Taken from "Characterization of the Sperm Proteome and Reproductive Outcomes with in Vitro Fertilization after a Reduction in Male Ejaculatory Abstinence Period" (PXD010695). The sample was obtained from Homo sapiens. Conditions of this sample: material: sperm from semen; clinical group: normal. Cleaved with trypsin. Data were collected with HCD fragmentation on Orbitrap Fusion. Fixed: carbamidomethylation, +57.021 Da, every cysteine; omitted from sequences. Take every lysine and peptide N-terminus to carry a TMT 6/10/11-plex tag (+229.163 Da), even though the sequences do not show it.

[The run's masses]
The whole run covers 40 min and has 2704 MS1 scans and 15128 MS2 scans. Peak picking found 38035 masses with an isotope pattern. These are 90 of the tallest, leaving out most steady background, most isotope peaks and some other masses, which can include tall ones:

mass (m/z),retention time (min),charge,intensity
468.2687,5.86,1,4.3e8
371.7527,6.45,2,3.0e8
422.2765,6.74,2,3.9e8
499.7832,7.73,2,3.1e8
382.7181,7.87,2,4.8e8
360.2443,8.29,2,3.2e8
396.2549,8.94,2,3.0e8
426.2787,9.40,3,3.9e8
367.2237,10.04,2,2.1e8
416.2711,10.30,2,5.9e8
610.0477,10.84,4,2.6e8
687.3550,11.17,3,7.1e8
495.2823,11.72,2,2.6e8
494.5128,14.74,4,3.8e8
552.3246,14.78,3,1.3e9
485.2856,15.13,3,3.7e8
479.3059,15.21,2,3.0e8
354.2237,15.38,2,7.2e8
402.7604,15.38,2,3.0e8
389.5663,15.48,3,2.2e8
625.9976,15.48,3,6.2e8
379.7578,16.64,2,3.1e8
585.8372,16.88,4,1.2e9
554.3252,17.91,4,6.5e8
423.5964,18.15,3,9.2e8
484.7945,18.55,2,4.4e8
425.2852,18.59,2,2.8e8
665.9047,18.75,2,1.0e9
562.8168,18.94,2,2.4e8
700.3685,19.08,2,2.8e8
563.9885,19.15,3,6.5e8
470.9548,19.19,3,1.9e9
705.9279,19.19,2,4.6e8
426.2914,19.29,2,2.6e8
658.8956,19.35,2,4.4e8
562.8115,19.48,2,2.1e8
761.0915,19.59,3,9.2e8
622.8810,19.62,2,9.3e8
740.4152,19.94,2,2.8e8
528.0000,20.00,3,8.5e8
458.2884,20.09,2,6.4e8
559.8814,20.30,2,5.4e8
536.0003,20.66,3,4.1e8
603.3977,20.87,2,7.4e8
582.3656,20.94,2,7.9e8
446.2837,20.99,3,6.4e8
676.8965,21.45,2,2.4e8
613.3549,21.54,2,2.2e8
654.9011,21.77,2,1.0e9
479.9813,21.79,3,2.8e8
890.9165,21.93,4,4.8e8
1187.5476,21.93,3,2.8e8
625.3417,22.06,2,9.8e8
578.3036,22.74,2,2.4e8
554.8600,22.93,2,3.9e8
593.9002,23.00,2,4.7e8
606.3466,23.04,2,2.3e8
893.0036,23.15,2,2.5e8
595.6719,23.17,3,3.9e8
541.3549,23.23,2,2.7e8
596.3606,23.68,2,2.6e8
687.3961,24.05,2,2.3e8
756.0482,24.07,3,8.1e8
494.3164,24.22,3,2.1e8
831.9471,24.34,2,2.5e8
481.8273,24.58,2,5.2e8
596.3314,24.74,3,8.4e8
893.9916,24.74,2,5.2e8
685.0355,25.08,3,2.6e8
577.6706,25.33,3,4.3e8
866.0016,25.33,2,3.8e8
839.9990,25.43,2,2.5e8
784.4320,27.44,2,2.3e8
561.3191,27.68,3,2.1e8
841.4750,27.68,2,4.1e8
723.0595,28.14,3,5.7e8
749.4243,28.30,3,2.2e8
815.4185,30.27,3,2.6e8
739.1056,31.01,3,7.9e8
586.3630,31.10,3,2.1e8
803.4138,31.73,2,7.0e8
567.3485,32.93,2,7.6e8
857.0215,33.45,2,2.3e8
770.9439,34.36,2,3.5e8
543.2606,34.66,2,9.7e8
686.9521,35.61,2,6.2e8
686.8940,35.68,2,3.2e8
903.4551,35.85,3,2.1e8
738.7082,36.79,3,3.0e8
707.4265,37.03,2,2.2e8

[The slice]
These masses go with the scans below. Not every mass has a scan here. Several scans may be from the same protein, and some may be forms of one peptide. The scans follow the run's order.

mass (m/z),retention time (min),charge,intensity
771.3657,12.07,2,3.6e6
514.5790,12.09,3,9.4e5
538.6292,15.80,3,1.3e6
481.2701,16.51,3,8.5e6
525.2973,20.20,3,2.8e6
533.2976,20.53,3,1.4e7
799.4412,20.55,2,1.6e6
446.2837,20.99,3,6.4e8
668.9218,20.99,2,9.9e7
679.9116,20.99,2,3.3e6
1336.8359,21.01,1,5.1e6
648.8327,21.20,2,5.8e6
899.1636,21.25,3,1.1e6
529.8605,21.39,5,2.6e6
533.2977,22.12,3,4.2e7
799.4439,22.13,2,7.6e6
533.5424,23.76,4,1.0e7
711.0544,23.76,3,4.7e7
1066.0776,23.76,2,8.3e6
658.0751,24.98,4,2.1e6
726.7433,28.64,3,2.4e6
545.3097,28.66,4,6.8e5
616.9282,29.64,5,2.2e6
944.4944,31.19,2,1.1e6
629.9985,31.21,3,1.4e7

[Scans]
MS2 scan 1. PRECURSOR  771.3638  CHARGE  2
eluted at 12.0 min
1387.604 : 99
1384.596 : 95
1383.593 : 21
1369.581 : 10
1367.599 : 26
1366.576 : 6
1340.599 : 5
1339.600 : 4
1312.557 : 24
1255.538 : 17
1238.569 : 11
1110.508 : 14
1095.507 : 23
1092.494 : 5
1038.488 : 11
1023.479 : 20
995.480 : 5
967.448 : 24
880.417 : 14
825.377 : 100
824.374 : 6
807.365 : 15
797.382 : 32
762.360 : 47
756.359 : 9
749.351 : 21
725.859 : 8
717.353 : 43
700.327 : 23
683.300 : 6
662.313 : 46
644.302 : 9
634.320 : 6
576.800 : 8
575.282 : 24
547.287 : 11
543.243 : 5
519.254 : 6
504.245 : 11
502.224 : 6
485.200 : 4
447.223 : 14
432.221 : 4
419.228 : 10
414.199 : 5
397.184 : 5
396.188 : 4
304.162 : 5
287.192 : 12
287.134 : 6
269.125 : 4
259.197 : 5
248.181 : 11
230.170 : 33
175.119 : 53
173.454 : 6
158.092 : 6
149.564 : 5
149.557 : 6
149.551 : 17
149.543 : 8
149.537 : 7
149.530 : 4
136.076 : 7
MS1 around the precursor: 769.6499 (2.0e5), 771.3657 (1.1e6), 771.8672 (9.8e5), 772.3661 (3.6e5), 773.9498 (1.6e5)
Potential peptides:
1) GCGASYPTSQER: 0.99
Annotated peaks: y1 = 175.119, y2 = 304.162, y3 = 432.221, y4 = 519.254, y6 = 717.353, y7 = 880.417, y8 = 967.448, y9 = 1038.488, y10 = 1095.507, y11 = 1255.538, b1 = 287.192, b2 = 447.223, b3 = 504.245, b4 = 575.282, b5 = 662.313, b6 = 825.377, b8 = 1023.479, b9 = 1110.508, b10 = 1238.569, b11 = 1367.599, y1-NH3 = 158.092, y2-NH3 = 287.134, y4-NH3 = 502.224, y6-NH3 = 700.327, b5-H2O = 644.302, b6-H2O = 807.365, b9-H2O = 1092.494, a1 = 259.197, a2 = 419.228, a4 = 547.287, a5 = 634.320, a6 = 797.382, a8 = 995.480, p-H2O^2+ = 762.360, int PTSQ = 414.199, int PTSQE = 543.243, immonium Y = 136.076, intact tag = 230.170

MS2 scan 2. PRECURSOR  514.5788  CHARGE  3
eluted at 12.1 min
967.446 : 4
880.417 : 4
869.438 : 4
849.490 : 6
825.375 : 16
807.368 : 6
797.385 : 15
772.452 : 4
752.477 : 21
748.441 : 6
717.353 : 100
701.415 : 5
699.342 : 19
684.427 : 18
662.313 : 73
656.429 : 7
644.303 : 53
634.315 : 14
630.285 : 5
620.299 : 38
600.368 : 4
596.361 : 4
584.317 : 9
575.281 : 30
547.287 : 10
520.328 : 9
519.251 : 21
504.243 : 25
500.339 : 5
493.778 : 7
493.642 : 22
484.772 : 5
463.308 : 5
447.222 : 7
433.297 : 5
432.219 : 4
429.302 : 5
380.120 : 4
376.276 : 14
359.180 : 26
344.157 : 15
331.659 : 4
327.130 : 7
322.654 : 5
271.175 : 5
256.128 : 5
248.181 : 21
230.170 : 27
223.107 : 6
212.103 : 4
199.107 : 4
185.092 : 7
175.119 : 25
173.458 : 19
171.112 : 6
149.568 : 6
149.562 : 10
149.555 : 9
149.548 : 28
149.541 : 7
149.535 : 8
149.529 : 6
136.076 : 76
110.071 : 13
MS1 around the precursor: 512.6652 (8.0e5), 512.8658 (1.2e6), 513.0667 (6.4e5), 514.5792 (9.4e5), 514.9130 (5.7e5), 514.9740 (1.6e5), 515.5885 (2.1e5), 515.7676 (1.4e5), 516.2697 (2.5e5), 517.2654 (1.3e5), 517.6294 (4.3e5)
Same neutral mass as scan 1, at another charge and at about the same time. Shared peaks include scan 1's b5, b6, y1, y3, y4, y6, y7 and y8.
Potential peptides:
1) GCGASYPTSQER: 0.99
Annotated peaks: y1 = 175.119, y3 = 432.219, y4 = 519.251, y5 = 620.299, y6 = 717.353, y6^2+ = 359.180, y7 = 880.417, y8 = 967.446, b2 = 447.222, b3 = 504.243, b4 = 575.281, b5 = 662.313, b6 = 825.375, y6-H2O = 699.342, b5-H2O = 644.303, b6-H2O = 807.368, a4 = 547.287, a5 = 634.315, a6 = 797.385, int PT-CO = 171.112, int PT = 199.107, immonium Y = 136.076, intact tag = 230.170

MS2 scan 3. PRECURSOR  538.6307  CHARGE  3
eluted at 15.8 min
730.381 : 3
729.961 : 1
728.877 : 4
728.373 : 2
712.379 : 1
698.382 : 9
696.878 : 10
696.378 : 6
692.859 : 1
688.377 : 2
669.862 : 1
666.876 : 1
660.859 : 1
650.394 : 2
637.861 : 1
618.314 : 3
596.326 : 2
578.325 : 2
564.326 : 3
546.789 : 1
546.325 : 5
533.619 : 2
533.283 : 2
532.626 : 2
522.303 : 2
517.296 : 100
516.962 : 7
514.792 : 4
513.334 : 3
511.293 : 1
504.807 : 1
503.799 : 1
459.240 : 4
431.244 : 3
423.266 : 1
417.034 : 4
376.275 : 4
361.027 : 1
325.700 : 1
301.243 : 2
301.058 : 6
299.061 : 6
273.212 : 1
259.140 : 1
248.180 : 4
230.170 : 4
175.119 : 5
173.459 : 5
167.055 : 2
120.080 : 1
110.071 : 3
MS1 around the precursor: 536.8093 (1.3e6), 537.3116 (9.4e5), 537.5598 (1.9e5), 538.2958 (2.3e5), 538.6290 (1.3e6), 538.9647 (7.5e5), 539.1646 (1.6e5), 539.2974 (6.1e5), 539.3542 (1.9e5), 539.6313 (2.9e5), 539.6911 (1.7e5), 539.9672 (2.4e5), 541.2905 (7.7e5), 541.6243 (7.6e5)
Potential peptides:
1) GGN[Deamidated]M[Oxidation]KEVFTR: 0.65
2) none of these: 0.35
Annotated peaks: y1 = 175.119, y4 = 522.303, y6^2+ = 504.807, y7^2+ = 578.325, b3 = 459.240, b6^2+ = 546.789, b7^2+ = 596.326, b8^2+ = 669.862, y2-NH3 = 259.140, y7-CH4SO^2+ = 546.325, b8-H2O^2+ = 660.859, a3 = 431.244, p-CH4SO^3+ = 517.296, p-H2O^3+ = 532.626, immonium F = 120.080, intact tag = 230.170

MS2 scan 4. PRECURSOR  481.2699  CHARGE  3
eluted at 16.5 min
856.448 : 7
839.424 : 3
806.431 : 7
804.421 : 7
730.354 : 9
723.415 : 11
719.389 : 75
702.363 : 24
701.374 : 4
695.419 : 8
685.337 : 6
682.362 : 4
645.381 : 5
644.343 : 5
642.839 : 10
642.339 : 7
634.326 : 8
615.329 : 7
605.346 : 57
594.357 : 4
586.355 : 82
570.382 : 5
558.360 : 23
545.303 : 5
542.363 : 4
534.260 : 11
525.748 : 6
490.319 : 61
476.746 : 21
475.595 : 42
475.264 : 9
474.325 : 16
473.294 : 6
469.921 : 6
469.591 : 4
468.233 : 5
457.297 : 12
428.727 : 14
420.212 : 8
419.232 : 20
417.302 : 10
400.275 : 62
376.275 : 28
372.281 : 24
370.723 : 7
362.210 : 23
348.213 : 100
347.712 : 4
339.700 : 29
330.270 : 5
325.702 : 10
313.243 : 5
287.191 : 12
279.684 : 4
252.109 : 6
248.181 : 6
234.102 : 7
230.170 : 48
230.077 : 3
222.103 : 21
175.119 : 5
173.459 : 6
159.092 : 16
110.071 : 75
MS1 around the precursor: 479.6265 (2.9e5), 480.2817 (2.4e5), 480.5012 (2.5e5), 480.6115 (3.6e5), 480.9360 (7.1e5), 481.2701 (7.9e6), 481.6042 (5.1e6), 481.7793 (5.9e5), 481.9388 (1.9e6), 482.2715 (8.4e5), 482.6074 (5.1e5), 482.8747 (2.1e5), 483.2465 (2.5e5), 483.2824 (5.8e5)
Potential peptides:
1) GIWHNDNK: 0.99
Annotated peaks: y1 = 376.275, y2 = 490.319, y3 = 605.346, y4 = 719.389, y5 = 856.448, y5^2+ = 428.727, b1 = 287.191, b2 = 400.275, b3 = 586.355, b4 = 723.415, b4^2+ = 362.210, b5^2+ = 419.232, b6^2+ = 476.746, y2-NH3 = 473.294, y4-H2O = 701.374, y4-NH3 = 702.363, y5-NH3 = 839.424, y5-NH3^2+ = 420.212, b6-NH3^2+ = 468.233, a2 = 372.281, a3 = 558.360, a4 = 695.419, p-H2O^3+ = 475.264, p-NH3^3+ = 475.595, int ND = 230.077, int HN = 252.109, immonium H = 110.071, immonium W = 159.092, intact tag = 230.170

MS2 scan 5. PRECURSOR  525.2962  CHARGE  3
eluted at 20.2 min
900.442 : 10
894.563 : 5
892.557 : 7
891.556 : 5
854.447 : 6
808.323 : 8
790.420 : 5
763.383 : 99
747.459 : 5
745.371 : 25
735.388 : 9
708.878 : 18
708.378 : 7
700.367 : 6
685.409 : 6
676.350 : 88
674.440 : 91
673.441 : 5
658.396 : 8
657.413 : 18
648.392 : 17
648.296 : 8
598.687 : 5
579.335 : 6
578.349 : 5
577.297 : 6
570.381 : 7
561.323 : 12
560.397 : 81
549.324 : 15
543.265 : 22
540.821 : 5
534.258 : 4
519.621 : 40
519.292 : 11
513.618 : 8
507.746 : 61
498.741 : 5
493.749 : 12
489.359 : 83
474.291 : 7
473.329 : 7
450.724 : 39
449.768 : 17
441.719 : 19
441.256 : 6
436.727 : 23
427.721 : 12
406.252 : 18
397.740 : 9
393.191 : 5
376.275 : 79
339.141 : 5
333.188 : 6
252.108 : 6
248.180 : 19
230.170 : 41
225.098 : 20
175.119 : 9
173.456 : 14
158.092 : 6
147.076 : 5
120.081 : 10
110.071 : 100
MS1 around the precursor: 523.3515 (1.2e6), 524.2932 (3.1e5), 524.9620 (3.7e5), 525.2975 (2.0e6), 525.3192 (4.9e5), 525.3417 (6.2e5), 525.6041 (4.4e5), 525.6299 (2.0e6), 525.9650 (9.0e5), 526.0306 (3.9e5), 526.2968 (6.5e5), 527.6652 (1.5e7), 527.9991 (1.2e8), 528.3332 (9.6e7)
Potential peptides:
1) PFSN[Deamidated]SHNALK: 0.99
Annotated peaks: y1 = 376.275, y2 = 489.359, y3 = 560.397, y4 = 674.440, y5^2+ = 406.252, y6^2+ = 449.768, b2 = 474.291, b3 = 561.323, b4 = 676.350, b5 = 763.383, b6 = 900.442, b6^2+ = 450.724, b7^2+ = 507.746, b8^2+ = 543.265, y4-NH3 = 657.413, y5-NH3^2+ = 397.740, y6-NH3^2+ = 441.256, b5-H2O = 745.371, b6-H2O^2+ = 441.719, b7-H2O^2+ = 498.741, b8-H2O^2+ = 534.258, a5 = 735.388, p-H2O^3+ = 519.292, p-NH3^3+ = 519.621, int SH = 225.098, int HN = 252.108, int SHN = 339.141, immonium H = 110.071, immonium F = 120.081, intact tag = 230.170

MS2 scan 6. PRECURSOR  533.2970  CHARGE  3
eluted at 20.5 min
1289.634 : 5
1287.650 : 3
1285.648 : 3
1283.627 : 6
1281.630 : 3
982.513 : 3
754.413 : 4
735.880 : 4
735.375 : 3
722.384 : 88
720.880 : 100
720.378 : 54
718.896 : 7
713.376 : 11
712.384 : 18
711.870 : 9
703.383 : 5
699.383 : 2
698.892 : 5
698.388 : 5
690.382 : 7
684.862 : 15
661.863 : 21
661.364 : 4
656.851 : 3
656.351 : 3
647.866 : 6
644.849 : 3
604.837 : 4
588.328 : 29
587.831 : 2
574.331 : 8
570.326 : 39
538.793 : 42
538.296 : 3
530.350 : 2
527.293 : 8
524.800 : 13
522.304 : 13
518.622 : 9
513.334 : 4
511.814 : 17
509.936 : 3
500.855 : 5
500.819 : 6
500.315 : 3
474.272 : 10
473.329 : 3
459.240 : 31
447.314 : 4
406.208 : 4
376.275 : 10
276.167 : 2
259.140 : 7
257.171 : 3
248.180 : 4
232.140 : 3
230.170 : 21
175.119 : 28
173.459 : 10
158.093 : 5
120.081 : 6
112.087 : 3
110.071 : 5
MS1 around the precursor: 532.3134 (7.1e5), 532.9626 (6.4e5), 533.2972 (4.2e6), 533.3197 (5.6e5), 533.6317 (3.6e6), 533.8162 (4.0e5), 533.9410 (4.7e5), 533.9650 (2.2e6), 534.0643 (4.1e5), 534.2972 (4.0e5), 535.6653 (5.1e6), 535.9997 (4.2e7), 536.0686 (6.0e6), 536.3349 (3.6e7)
Potential peptides:
1) GGN[Deamidated]MKEVFTR: 0.98
Annotated peaks: y1 = 175.119, y2 = 276.167, y4 = 522.304, y7^2+ = 570.326, y9^2+ = 656.351, b3 = 459.240, b5^2+ = 474.272, b6^2+ = 538.793, b7^2+ = 588.328, b8^2+ = 661.863, b9^2+ = 712.384, y1-NH3 = 158.093, y2-NH3 = 259.140, y3-NH3 = 406.208, b9-H2O^2+ = 703.383, p-H2O^3+ = 527.293, immonium R-NH3 = 112.087, immonium F = 120.081, intact tag = 230.170, y9^2+ M+1 = 656.851

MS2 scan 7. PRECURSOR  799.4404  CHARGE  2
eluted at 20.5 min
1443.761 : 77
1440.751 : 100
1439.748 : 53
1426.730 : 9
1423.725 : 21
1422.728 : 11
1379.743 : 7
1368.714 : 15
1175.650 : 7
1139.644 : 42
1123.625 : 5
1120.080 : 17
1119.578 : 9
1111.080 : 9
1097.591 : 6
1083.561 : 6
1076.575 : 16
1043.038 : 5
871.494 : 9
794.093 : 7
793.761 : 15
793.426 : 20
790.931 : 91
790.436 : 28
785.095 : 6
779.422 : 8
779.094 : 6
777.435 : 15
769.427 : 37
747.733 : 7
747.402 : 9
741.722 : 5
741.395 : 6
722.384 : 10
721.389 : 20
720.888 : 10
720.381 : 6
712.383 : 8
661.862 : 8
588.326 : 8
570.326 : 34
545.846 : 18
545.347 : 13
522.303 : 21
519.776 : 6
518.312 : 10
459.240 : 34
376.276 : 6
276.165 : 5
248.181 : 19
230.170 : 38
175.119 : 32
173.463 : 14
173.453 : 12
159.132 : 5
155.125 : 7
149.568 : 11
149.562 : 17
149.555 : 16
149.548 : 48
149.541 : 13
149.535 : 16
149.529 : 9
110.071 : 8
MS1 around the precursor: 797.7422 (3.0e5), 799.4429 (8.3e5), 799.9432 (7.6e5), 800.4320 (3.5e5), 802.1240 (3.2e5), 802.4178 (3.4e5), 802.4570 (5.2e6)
The same neutral mass as scan 6, in a different charge state and at about the same time. Recurring here: that scan's b3, b7^2+, b8^2+, b9^2+, y1, y2, y4 and y7^2+.
Potential peptides:
1) GGN[Deamidated]MKEVFTR: 0.95
Annotated peaks: y1 = 175.119, y2 = 276.165, y4 = 522.303, y7 = 1139.644, y7^2+ = 570.326, b3 = 459.240, b6 = 1076.575, b7 = 1175.650, b7^2+ = 588.326, b8^2+ = 661.862, b9^2+ = 712.383, p-H2O^2+ = 790.436, p-NH3^2+ = 790.931, intact tag = 230.170

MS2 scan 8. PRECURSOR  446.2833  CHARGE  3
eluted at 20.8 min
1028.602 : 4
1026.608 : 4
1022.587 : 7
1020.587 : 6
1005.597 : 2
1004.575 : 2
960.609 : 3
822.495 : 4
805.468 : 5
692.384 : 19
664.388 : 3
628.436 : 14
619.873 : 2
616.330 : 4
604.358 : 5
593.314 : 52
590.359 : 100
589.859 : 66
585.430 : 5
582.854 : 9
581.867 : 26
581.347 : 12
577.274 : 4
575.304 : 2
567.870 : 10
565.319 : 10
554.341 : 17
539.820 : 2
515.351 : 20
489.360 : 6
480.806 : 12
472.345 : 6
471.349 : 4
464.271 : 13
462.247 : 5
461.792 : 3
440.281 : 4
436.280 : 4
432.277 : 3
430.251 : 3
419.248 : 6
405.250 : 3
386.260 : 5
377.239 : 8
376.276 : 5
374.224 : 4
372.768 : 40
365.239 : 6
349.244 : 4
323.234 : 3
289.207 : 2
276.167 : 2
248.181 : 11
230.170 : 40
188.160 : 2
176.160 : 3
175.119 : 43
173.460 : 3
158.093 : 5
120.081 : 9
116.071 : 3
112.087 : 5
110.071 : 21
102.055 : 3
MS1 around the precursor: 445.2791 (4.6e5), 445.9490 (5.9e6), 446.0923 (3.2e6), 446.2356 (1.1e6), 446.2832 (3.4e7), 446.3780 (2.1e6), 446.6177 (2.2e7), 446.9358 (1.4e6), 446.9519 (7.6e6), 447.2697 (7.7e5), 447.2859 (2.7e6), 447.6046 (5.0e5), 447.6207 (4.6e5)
Potential peptides:
1) FSEVLKR: 0.99
Annotated peaks: y1 = 175.119, y3^2+ = 323.234, y4^2+ = 372.768, y6 = 960.609, y6^2+ = 480.806, b1 = 377.239, b2 = 464.271, b3 = 593.314, b4 = 692.384, b5 = 805.468, b6^2+ = 581.867, y1-NH3 = 158.093, y2-NH3 = 515.351, y3-NH3 = 628.436, b3-H2O = 575.304, a1 = 349.244, a2 = 436.280, a3 = 565.319, a4 = 664.388, p-H2O^3+ = 440.281, int LK = 471.349, immonium E = 102.055, immonium R-NH3 = 112.087, immonium F = 120.081, intact tag = 230.170

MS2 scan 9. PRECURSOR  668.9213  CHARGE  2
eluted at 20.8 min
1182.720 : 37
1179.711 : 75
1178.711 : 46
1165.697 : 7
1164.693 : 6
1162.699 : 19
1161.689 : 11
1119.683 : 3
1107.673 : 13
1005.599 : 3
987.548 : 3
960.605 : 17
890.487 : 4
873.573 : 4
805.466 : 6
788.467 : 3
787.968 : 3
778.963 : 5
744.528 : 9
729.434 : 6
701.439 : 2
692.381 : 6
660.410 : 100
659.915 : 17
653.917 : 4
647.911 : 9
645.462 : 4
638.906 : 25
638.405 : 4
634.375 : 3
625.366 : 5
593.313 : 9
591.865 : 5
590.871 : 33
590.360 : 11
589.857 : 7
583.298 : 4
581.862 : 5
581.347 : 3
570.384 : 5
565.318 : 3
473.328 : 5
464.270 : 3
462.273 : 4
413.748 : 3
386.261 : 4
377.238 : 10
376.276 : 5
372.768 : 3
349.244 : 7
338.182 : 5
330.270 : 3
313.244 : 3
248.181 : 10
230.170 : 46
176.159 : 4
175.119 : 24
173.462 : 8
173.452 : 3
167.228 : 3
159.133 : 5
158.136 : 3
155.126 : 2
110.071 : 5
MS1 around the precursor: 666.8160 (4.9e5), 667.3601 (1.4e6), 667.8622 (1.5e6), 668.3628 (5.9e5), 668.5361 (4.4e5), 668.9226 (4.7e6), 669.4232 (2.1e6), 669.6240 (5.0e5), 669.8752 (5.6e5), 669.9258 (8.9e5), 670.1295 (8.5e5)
Same neutral mass as scan 8, at another charge and at about the same time. Shared peaks include scan 8's b2, b3, b4, b5, b6^2+, y1, y4^2+ and y6.
Potential peptides:
1) FSEVLKR: 0.99
Annotated peaks: y1 = 175.119, y3 = 645.462, y4 = 744.528, y4^2+ = 372.768, y5 = 873.573, y6 = 960.605, b1 = 377.238, b2 = 464.270, b3 = 593.313, b4 = 692.381, b5 = 805.466, b6^2+ = 581.862, a1 = 349.244, a3 = 565.318, p-H2O^2+ = 659.915, p-NH3^2+ = 660.410, intact tag = 230.170

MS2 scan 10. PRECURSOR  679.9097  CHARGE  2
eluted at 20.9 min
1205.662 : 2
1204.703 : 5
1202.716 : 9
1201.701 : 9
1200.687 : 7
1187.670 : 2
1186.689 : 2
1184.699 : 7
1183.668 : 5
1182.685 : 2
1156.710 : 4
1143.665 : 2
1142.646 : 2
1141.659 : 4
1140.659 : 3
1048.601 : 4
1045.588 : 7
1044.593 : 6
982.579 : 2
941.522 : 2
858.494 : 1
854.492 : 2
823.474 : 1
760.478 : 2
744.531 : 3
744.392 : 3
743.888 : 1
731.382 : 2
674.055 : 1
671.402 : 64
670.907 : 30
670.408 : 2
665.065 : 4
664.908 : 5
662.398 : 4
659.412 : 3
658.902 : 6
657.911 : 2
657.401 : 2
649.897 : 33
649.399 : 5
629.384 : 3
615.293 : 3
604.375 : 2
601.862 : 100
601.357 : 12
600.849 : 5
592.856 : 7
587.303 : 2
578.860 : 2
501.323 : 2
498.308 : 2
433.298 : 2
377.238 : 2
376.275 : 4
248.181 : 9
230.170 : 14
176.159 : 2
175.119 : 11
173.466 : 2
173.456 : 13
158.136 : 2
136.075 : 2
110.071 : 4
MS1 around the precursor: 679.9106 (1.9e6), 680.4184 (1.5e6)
Potential peptides: unknown

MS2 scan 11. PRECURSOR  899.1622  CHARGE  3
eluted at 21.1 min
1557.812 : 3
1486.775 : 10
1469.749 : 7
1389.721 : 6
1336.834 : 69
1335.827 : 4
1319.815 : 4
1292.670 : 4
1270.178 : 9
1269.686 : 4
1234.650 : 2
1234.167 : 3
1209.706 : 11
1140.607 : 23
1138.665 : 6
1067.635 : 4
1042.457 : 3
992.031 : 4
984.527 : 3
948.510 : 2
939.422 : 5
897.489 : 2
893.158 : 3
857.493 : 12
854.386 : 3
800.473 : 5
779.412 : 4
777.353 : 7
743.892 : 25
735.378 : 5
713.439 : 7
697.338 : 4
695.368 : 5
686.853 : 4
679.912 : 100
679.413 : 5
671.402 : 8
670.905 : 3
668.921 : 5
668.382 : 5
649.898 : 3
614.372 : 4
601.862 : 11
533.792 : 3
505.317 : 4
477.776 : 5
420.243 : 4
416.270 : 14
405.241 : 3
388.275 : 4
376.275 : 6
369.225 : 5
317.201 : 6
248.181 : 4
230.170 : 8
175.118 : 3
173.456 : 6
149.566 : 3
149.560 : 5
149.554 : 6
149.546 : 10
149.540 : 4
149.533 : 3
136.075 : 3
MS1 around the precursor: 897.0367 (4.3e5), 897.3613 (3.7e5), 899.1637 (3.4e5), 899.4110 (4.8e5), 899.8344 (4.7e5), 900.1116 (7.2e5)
Potential peptides:
1) SVPTVSGPLAAPPPEQEGVQRPPR: 0.99
Annotated peaks: y1 = 175.118, y3 = 369.225, y7^2+ = 405.241, y9^2+ = 533.792, y11 = 1292.670, y12 = 1389.721, y12^2+ = 695.368, y13 = 1486.775, y13^2+ = 743.892, y14 = 1557.812, y14^2+ = 779.412, y18^2+ = 948.510, y19^2+ = 992.031, y22^2+ = 1140.607, b1 = 317.201, b2 = 416.270, b4 = 614.372, b5 = 713.439, b6 = 800.473, b7 = 857.493, b9 = 1067.635, b10 = 1138.665, b11 = 1209.706, y12-NH3^2+ = 686.853, y13-NH3 = 1469.749, y13-NH3^2+ = 735.378, a2 = 388.275, p-H2O^3+ = 893.158, intact tag = 230.170

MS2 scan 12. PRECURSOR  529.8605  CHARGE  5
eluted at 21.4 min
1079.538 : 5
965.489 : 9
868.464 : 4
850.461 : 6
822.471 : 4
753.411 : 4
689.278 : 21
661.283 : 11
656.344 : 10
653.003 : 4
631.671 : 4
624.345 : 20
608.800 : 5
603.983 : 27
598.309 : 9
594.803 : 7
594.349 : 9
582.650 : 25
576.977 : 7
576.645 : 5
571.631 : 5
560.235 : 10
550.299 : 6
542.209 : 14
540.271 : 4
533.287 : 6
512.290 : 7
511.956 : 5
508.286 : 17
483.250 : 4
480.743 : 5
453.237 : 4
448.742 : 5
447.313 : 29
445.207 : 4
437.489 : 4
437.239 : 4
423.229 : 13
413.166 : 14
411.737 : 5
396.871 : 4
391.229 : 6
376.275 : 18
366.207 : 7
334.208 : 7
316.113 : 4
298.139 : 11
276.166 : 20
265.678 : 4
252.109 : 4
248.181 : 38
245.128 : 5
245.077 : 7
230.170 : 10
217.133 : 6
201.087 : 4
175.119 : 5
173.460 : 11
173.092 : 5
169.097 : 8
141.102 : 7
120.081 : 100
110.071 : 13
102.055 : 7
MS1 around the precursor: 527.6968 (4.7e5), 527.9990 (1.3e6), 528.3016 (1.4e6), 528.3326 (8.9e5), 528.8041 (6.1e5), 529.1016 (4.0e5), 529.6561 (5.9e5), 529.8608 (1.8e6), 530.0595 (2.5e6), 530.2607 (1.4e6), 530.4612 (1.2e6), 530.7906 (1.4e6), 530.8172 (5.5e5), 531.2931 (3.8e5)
Potential peptides:
1) FPAEDEFPDLSAHN[Deamidated]NHM[Oxidation]AK: 0.25
2) FPAEDEFPDLSAHNN[Deamidated]HM[Oxidation]AK: 0.10
3) none of these: 0.65
Annotated peaks (best match): y1 = 376.275, y2 = 447.313, y3 = 594.349, y4^2+ = 366.207, y5^2+ = 423.229, y6^2+ = 480.743, y4-CH4SO^2+ = 334.208, y5-CH4SO^2+ = 391.229, y6-CH4SO^2+ = 448.742, int PAE = 298.139, int AED = 316.113, int PAED = 413.166, int PAEDE = 542.209, int PAEDEF = 689.278, immonium E = 102.055, immonium H = 110.071, immonium F = 120.081, intact tag = 230.170

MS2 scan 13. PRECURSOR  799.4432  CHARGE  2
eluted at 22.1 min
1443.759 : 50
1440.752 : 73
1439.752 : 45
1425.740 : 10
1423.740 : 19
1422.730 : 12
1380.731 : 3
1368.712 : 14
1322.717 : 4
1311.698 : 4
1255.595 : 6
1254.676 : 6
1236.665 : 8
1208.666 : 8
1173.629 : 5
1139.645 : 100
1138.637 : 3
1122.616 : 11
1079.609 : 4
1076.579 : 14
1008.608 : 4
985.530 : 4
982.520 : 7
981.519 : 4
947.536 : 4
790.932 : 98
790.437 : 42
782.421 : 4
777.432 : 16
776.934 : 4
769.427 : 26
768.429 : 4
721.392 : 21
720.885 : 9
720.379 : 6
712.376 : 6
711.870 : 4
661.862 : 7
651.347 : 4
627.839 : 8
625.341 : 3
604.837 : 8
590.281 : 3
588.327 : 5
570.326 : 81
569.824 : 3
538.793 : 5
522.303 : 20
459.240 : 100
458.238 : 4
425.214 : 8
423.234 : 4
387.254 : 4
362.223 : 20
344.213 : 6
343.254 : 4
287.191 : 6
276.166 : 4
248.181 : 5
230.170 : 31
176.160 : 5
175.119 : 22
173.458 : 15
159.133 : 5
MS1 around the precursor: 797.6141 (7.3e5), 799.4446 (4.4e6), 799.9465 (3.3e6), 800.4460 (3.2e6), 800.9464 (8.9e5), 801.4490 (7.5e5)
The same neutral mass as scan 6, in a different charge state, but 2 min later. The peaks in common include that scan's b3, b6^2+, b7^2+, b8^2+, y1, y2, y4 and y7^2+.
Potential peptides:
1) GGN[Deamidated]MKEVFTR: 0.99
Annotated peaks: y1 = 175.119, y2 = 276.166, y3 = 423.234, y4 = 522.303, y5 = 651.347, y6 = 1008.608, y7 = 1139.645, y7^2+ = 570.326, y8 = 1254.676, y8^2+ = 627.839, y9 = 1311.698, b1 = 287.191, b2 = 344.213, b3 = 459.240, b4 = 590.281, b5 = 947.536, b6 = 1076.579, b6^2+ = 538.793, b7^2+ = 588.327, b8 = 1322.717, b8^2+ = 661.862, y7-NH3 = 1122.616, y8-H2O = 1236.665, p-H2O^2+ = 790.437, p-NH3^2+ = 790.932, intact tag = 230.170

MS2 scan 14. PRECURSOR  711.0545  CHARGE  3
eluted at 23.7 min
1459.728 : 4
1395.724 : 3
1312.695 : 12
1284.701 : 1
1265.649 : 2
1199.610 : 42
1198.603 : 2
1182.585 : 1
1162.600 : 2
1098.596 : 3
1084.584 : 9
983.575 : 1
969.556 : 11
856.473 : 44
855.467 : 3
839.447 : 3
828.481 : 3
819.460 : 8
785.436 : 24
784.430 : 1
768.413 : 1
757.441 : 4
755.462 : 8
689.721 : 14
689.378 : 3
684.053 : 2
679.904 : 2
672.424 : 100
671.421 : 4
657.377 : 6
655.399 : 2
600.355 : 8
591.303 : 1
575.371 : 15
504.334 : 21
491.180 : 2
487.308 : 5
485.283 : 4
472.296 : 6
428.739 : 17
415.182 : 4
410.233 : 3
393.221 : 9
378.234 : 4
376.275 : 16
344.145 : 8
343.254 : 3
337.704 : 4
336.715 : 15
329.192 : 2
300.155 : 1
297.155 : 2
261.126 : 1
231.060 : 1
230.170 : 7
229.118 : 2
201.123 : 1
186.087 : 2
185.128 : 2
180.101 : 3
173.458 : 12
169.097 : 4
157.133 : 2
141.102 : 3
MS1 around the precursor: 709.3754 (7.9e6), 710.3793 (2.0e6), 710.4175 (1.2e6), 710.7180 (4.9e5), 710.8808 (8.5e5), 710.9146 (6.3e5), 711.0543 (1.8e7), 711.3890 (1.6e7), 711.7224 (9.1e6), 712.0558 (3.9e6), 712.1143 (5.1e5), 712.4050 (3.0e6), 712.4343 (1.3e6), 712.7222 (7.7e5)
Potential peptides:
1) LEQGQAIDDLM[Oxidation]PAQK: 0.99
Annotated peaks: y1 = 376.275, y2 = 504.334, y3 = 575.371, y4 = 672.424, y4^2+ = 336.715, y5 = 819.460, y5^2+ = 410.233, y8 = 1162.600, b1 = 343.254, b2 = 472.296, b3 = 600.355, b4 = 657.377, b5 = 785.436, b6 = 856.473, b7 = 969.556, b8 = 1084.584, b9 = 1199.610, b10 = 1312.695, b11 = 1459.728, y2-NH3 = 487.308, y4-NH3 = 655.399, y5-CH4SO = 755.462, y5-CH4SO^2+ = 378.234, y7-CH4SO = 983.575, y8-CH4SO = 1098.596, b5-NH3 = 768.413, b6-NH3 = 839.447, b9-NH3 = 1182.585, b11-CH4SO = 1395.724, a5 = 757.441, a6 = 828.481, a10 = 1284.701, p-CH4SO^3+ = 689.721, int PA-CO = 141.102, int AI-CO = 157.133, int PA = 169.097, int AI = 185.128, int QG = 186.087, int ID-CO = 201.123, int ID = 229.118, int DD = 231.060, int LM[Oxidation] = 261.126, int PAQ = 297.155, int AID = 300.155, int IDD = 344.145, int AIDD = 415.182, int DDLM[Oxidation] = 491.180, intact tag = 230.170

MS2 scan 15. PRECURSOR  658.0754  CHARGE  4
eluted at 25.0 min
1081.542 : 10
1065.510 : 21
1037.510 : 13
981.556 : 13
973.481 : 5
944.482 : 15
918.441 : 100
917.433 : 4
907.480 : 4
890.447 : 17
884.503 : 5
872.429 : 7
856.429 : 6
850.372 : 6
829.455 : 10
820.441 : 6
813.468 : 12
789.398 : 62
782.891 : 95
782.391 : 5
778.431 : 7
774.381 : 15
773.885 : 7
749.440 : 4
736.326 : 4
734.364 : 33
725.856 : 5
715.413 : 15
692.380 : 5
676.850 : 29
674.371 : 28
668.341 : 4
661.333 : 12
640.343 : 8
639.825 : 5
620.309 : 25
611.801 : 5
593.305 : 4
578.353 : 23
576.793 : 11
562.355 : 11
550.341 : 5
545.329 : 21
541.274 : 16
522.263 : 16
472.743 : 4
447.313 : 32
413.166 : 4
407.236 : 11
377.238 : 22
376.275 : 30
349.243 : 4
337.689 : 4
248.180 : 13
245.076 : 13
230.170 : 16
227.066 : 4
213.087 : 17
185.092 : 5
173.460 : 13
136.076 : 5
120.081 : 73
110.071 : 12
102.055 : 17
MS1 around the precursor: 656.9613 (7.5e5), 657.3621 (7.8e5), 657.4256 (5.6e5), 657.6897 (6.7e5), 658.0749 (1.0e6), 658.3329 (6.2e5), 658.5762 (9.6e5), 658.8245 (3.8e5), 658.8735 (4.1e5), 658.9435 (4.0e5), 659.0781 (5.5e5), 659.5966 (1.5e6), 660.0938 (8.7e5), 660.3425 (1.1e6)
Potential peptides:
1) FPAEDEFPDLSAHN[Deamidated]NHMAK: 0.95
Annotated peaks: y1 = 376.275, y2 = 447.313, y3 = 578.353, y4 = 715.413, y5 = 829.455, y6 = 944.482, y6^2+ = 472.743, y7 = 1081.542, y7^2+ = 541.274, y8^2+ = 576.793, y9^2+ = 620.309, y10^2+ = 676.850, y11^2+ = 734.364, y12^2+ = 782.891, y12^3+ = 522.263, y13^2+ = 856.429, b1 = 377.238, b3 = 545.329, b4 = 674.371, b5 = 789.398, b6 = 918.441, b7 = 1065.510, y9-NH3^2+ = 611.801, y10-NH3^2+ = 668.341, y11-NH3^2+ = 725.856, y12-H2O^2+ = 773.885, y12-NH3^2+ = 774.381, a1 = 349.243, a6 = 890.447, a7 = 1037.510, int PD-CO = 185.092, int PD = 213.087, int ED-H2O = 227.066, int ED = 245.076, int PAED = 413.166, immonium E = 102.055, immonium H = 110.071, immonium F = 120.081, intact tag = 230.170

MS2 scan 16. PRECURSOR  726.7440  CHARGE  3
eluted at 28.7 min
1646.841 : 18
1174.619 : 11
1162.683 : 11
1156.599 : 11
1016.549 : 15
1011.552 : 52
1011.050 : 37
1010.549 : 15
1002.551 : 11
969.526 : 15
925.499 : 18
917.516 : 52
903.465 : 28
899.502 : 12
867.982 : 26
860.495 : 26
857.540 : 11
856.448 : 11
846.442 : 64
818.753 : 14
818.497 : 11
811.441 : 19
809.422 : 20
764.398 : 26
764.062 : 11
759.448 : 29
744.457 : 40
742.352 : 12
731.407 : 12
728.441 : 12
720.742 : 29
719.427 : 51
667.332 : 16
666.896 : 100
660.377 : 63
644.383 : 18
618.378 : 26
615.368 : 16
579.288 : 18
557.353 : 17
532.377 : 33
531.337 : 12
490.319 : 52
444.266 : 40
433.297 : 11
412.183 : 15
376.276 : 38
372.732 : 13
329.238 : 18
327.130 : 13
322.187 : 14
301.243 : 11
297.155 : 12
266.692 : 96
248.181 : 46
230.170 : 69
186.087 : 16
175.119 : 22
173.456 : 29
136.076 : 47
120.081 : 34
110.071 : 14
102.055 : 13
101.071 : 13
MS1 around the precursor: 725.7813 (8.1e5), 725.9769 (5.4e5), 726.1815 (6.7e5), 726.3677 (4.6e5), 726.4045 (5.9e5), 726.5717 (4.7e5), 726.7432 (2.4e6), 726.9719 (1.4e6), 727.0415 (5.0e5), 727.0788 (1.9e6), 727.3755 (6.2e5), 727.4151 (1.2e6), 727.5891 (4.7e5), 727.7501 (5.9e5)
Potential peptides:
1) VDISSN[Deamidated]GLGTFIPDKR: 0.99
Annotated peaks: y1 = 175.119, y2 = 532.377, y2^2+ = 266.692, y4 = 744.457, y4^2+ = 372.732, y5 = 857.540, y8 = 1162.683, y10^2+ = 666.896, y13^2+ = 811.441, y14^2+ = 867.982, y15^2+ = 925.499, b1 = 329.238, b2 = 444.266, b3 = 557.353, b4 = 644.383, b5 = 731.407, b6 = 846.442, b7 = 903.465, b8 = 1016.549, b10 = 1174.619, b14 = 1646.841, b15^2+ = 1002.551, b10-H2O = 1156.599, a1 = 301.243, p-H2O^3+ = 720.742, immonium F = 120.081, intact tag = 230.170

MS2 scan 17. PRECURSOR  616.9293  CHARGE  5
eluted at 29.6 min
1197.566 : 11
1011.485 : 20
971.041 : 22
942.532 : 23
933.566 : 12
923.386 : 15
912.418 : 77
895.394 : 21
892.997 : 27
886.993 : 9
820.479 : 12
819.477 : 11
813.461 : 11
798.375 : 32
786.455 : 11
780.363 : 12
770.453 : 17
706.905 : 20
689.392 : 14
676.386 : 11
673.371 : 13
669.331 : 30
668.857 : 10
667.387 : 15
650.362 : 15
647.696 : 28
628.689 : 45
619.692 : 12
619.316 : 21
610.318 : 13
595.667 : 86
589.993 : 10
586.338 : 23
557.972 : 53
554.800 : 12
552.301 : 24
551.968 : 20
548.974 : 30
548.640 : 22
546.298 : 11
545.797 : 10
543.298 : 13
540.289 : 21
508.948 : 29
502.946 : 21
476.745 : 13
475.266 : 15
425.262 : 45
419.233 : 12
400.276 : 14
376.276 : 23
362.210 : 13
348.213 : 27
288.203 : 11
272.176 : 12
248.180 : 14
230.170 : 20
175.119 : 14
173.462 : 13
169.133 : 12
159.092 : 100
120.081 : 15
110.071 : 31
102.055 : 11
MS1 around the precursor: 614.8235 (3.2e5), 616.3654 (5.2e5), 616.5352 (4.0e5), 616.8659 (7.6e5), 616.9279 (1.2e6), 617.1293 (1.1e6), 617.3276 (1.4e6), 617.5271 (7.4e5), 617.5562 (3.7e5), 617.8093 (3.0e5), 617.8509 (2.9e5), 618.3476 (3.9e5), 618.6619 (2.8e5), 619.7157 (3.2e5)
Compared with scan 4, the neutral mass is about 1638.82 Da heavier. Shared peaks include that scan's b2, b4^2+, b5^2+ and b6^2+.
Potential peptides:
1) GIWHNDNKTFLVWVNEEDHLR: 0.99
Annotated peaks: y1 = 175.119, y2 = 288.203, y3 = 425.262, y4 = 540.289, y5 = 669.331, y6 = 798.375, y7 = 912.418, y8 = 1011.485, y9 = 1197.566, b2 = 400.276, b4^2+ = 362.210, b5^2+ = 419.233, b6^2+ = 476.745, b8^3+ = 475.266, b9^3+ = 508.948, b10^3+ = 557.972, b11^2+ = 892.997, b11^3+ = 595.667, b12^2+ = 942.532, b12^3+ = 628.689, y6-H2O = 780.363, y7-NH3 = 895.394, immonium E = 102.055, immonium H = 110.071, immonium F = 120.081, immonium W = 159.092, intact tag = 230.170

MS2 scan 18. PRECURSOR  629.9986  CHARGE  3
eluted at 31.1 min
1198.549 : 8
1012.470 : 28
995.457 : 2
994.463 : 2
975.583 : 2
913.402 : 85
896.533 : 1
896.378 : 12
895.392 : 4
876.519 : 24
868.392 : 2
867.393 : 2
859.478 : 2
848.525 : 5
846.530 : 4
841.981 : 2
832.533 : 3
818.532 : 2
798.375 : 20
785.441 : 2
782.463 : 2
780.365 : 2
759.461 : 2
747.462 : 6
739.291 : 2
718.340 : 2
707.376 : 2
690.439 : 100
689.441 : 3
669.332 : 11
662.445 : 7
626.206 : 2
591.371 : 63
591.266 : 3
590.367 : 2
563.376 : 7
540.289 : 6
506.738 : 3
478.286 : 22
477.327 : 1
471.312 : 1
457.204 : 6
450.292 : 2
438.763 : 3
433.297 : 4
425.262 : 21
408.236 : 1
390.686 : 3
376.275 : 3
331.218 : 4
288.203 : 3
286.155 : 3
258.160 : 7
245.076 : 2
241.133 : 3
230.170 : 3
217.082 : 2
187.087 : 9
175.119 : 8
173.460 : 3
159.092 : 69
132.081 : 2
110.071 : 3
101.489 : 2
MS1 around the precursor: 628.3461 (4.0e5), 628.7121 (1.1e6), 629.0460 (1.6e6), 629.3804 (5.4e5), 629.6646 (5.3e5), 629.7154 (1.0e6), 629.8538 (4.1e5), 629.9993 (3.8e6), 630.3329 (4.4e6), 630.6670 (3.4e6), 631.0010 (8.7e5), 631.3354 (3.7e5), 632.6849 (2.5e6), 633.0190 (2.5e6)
Relative to scan 17, this peptide measures about 1192.64 Da lighter. Recurring here: scan 17's y1, y2, y3, y4, y5 and y6.
Potential peptides:
1) TFLVWVN[Deamidated]EEDHLR: 0.99
Annotated peaks: y1 = 175.119, y2 = 288.203, y3 = 425.262, y4 = 540.289, y5 = 669.332, y6 = 798.375, y7 = 913.402, y7^2+ = 457.204, y8 = 1012.470, y8^2+ = 506.738, y9 = 1198.549, b1 = 331.218, b2 = 478.286, b3 = 591.371, b4 = 690.439, b5 = 876.519, b6 = 975.583, y3-NH3 = 408.236, y6-H2O = 780.365, y6-H2O^2+ = 390.686, y7-H2O = 895.392, y7-NH3 = 896.378, y8-H2O = 994.463, y9-NH3^2+ = 591.266, a2 = 450.292, a3 = 563.376, a4 = 662.445, a5 = 848.525, int N[Deamidated]E-CO = 217.082, int N[Deamidated]E = 245.076, int VW-CO = 258.160, int VW = 286.155, immonium H = 110.071, immonium W = 159.092, intact tag = 230.170

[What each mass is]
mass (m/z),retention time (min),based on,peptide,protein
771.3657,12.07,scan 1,GCGASYPTSQER,SPATA31E1
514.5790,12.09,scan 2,GCGASYPTSQER,SPATA31E1
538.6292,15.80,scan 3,GGN[Deamidated]M[Oxidation]KEVFTR (uncertain),"CKB, if the peptide is right"
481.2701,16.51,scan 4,GIWHNDNK,CKB (or a close relative)
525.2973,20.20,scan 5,PFSN[Deamidated]SHNALK,CKB
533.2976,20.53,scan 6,GGN[Deamidated]MKEVFTR,CKB
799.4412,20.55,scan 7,GGN[Deamidated]MKEVFTR,CKB
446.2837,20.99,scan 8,FSEVLKR,CKB
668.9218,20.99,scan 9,FSEVLKR,CKB
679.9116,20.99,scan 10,not assigned,-
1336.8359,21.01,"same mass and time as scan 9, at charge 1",FSEVLKR,CKB
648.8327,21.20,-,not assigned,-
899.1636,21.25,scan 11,SVPTVSGPLAAPPPEQEGVQRPPR,SPATA31E1
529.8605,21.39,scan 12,FPAEDEFPDLSAHN[Deamidated]NHM[Oxidation]AK (only a guess),"CKB, if the peptide is right"
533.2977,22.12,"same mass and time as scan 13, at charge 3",GGN[Deamidated]MKEVFTR,CKB
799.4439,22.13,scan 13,GGN[Deamidated]MKEVFTR,CKB
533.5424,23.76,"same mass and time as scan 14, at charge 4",LEQGQAIDDLM[Oxidation]PAQK,CKB
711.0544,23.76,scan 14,LEQGQAIDDLM[Oxidation]PAQK,CKB
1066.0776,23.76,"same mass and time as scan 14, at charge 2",LEQGQAIDDLM[Oxidation]PAQK,CKB
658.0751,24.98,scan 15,FPAEDEFPDLSAHN[Deamidated]NHMAK,CKB
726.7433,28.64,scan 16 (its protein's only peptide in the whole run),VDISSN[Deamidated]GLGTFIPDKR,CATSPERG (rests on one peptide)
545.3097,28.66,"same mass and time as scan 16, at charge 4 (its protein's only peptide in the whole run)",VDISSN[Deamidated]GLGTFIPDKR,CATSPERG (rests on one peptide)
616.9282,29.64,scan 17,GIWHNDNKTFLVWVNEEDHLR,CKB
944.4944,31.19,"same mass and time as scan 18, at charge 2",TFLVWVN[Deamidated]EEDHLR,CKB
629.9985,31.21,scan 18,TFLVWVN[Deamidated]EEDHLR,CKB

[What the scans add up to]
- Scans 1, 2 and 11: 2 peptides of Spermatogenesis-associated protein 31E1 (SPATA31E1, Q6ZUB1). These scans cover residues 544-555 and 912-935 of its 1445 residues.
- Scans 4, 5, 6, 7, 8, 9, 13, 14, 15, 17 and 18: 8 peptides of Creatine kinase B-type (CKB, P12277). These scans cover residues 2-11, 14-32, 216-236, 243-252, 308-314 and 367-381 of its 381 residues. 1 of the peptides could also come from a close relative. Scans 3 and 12 may belong here too.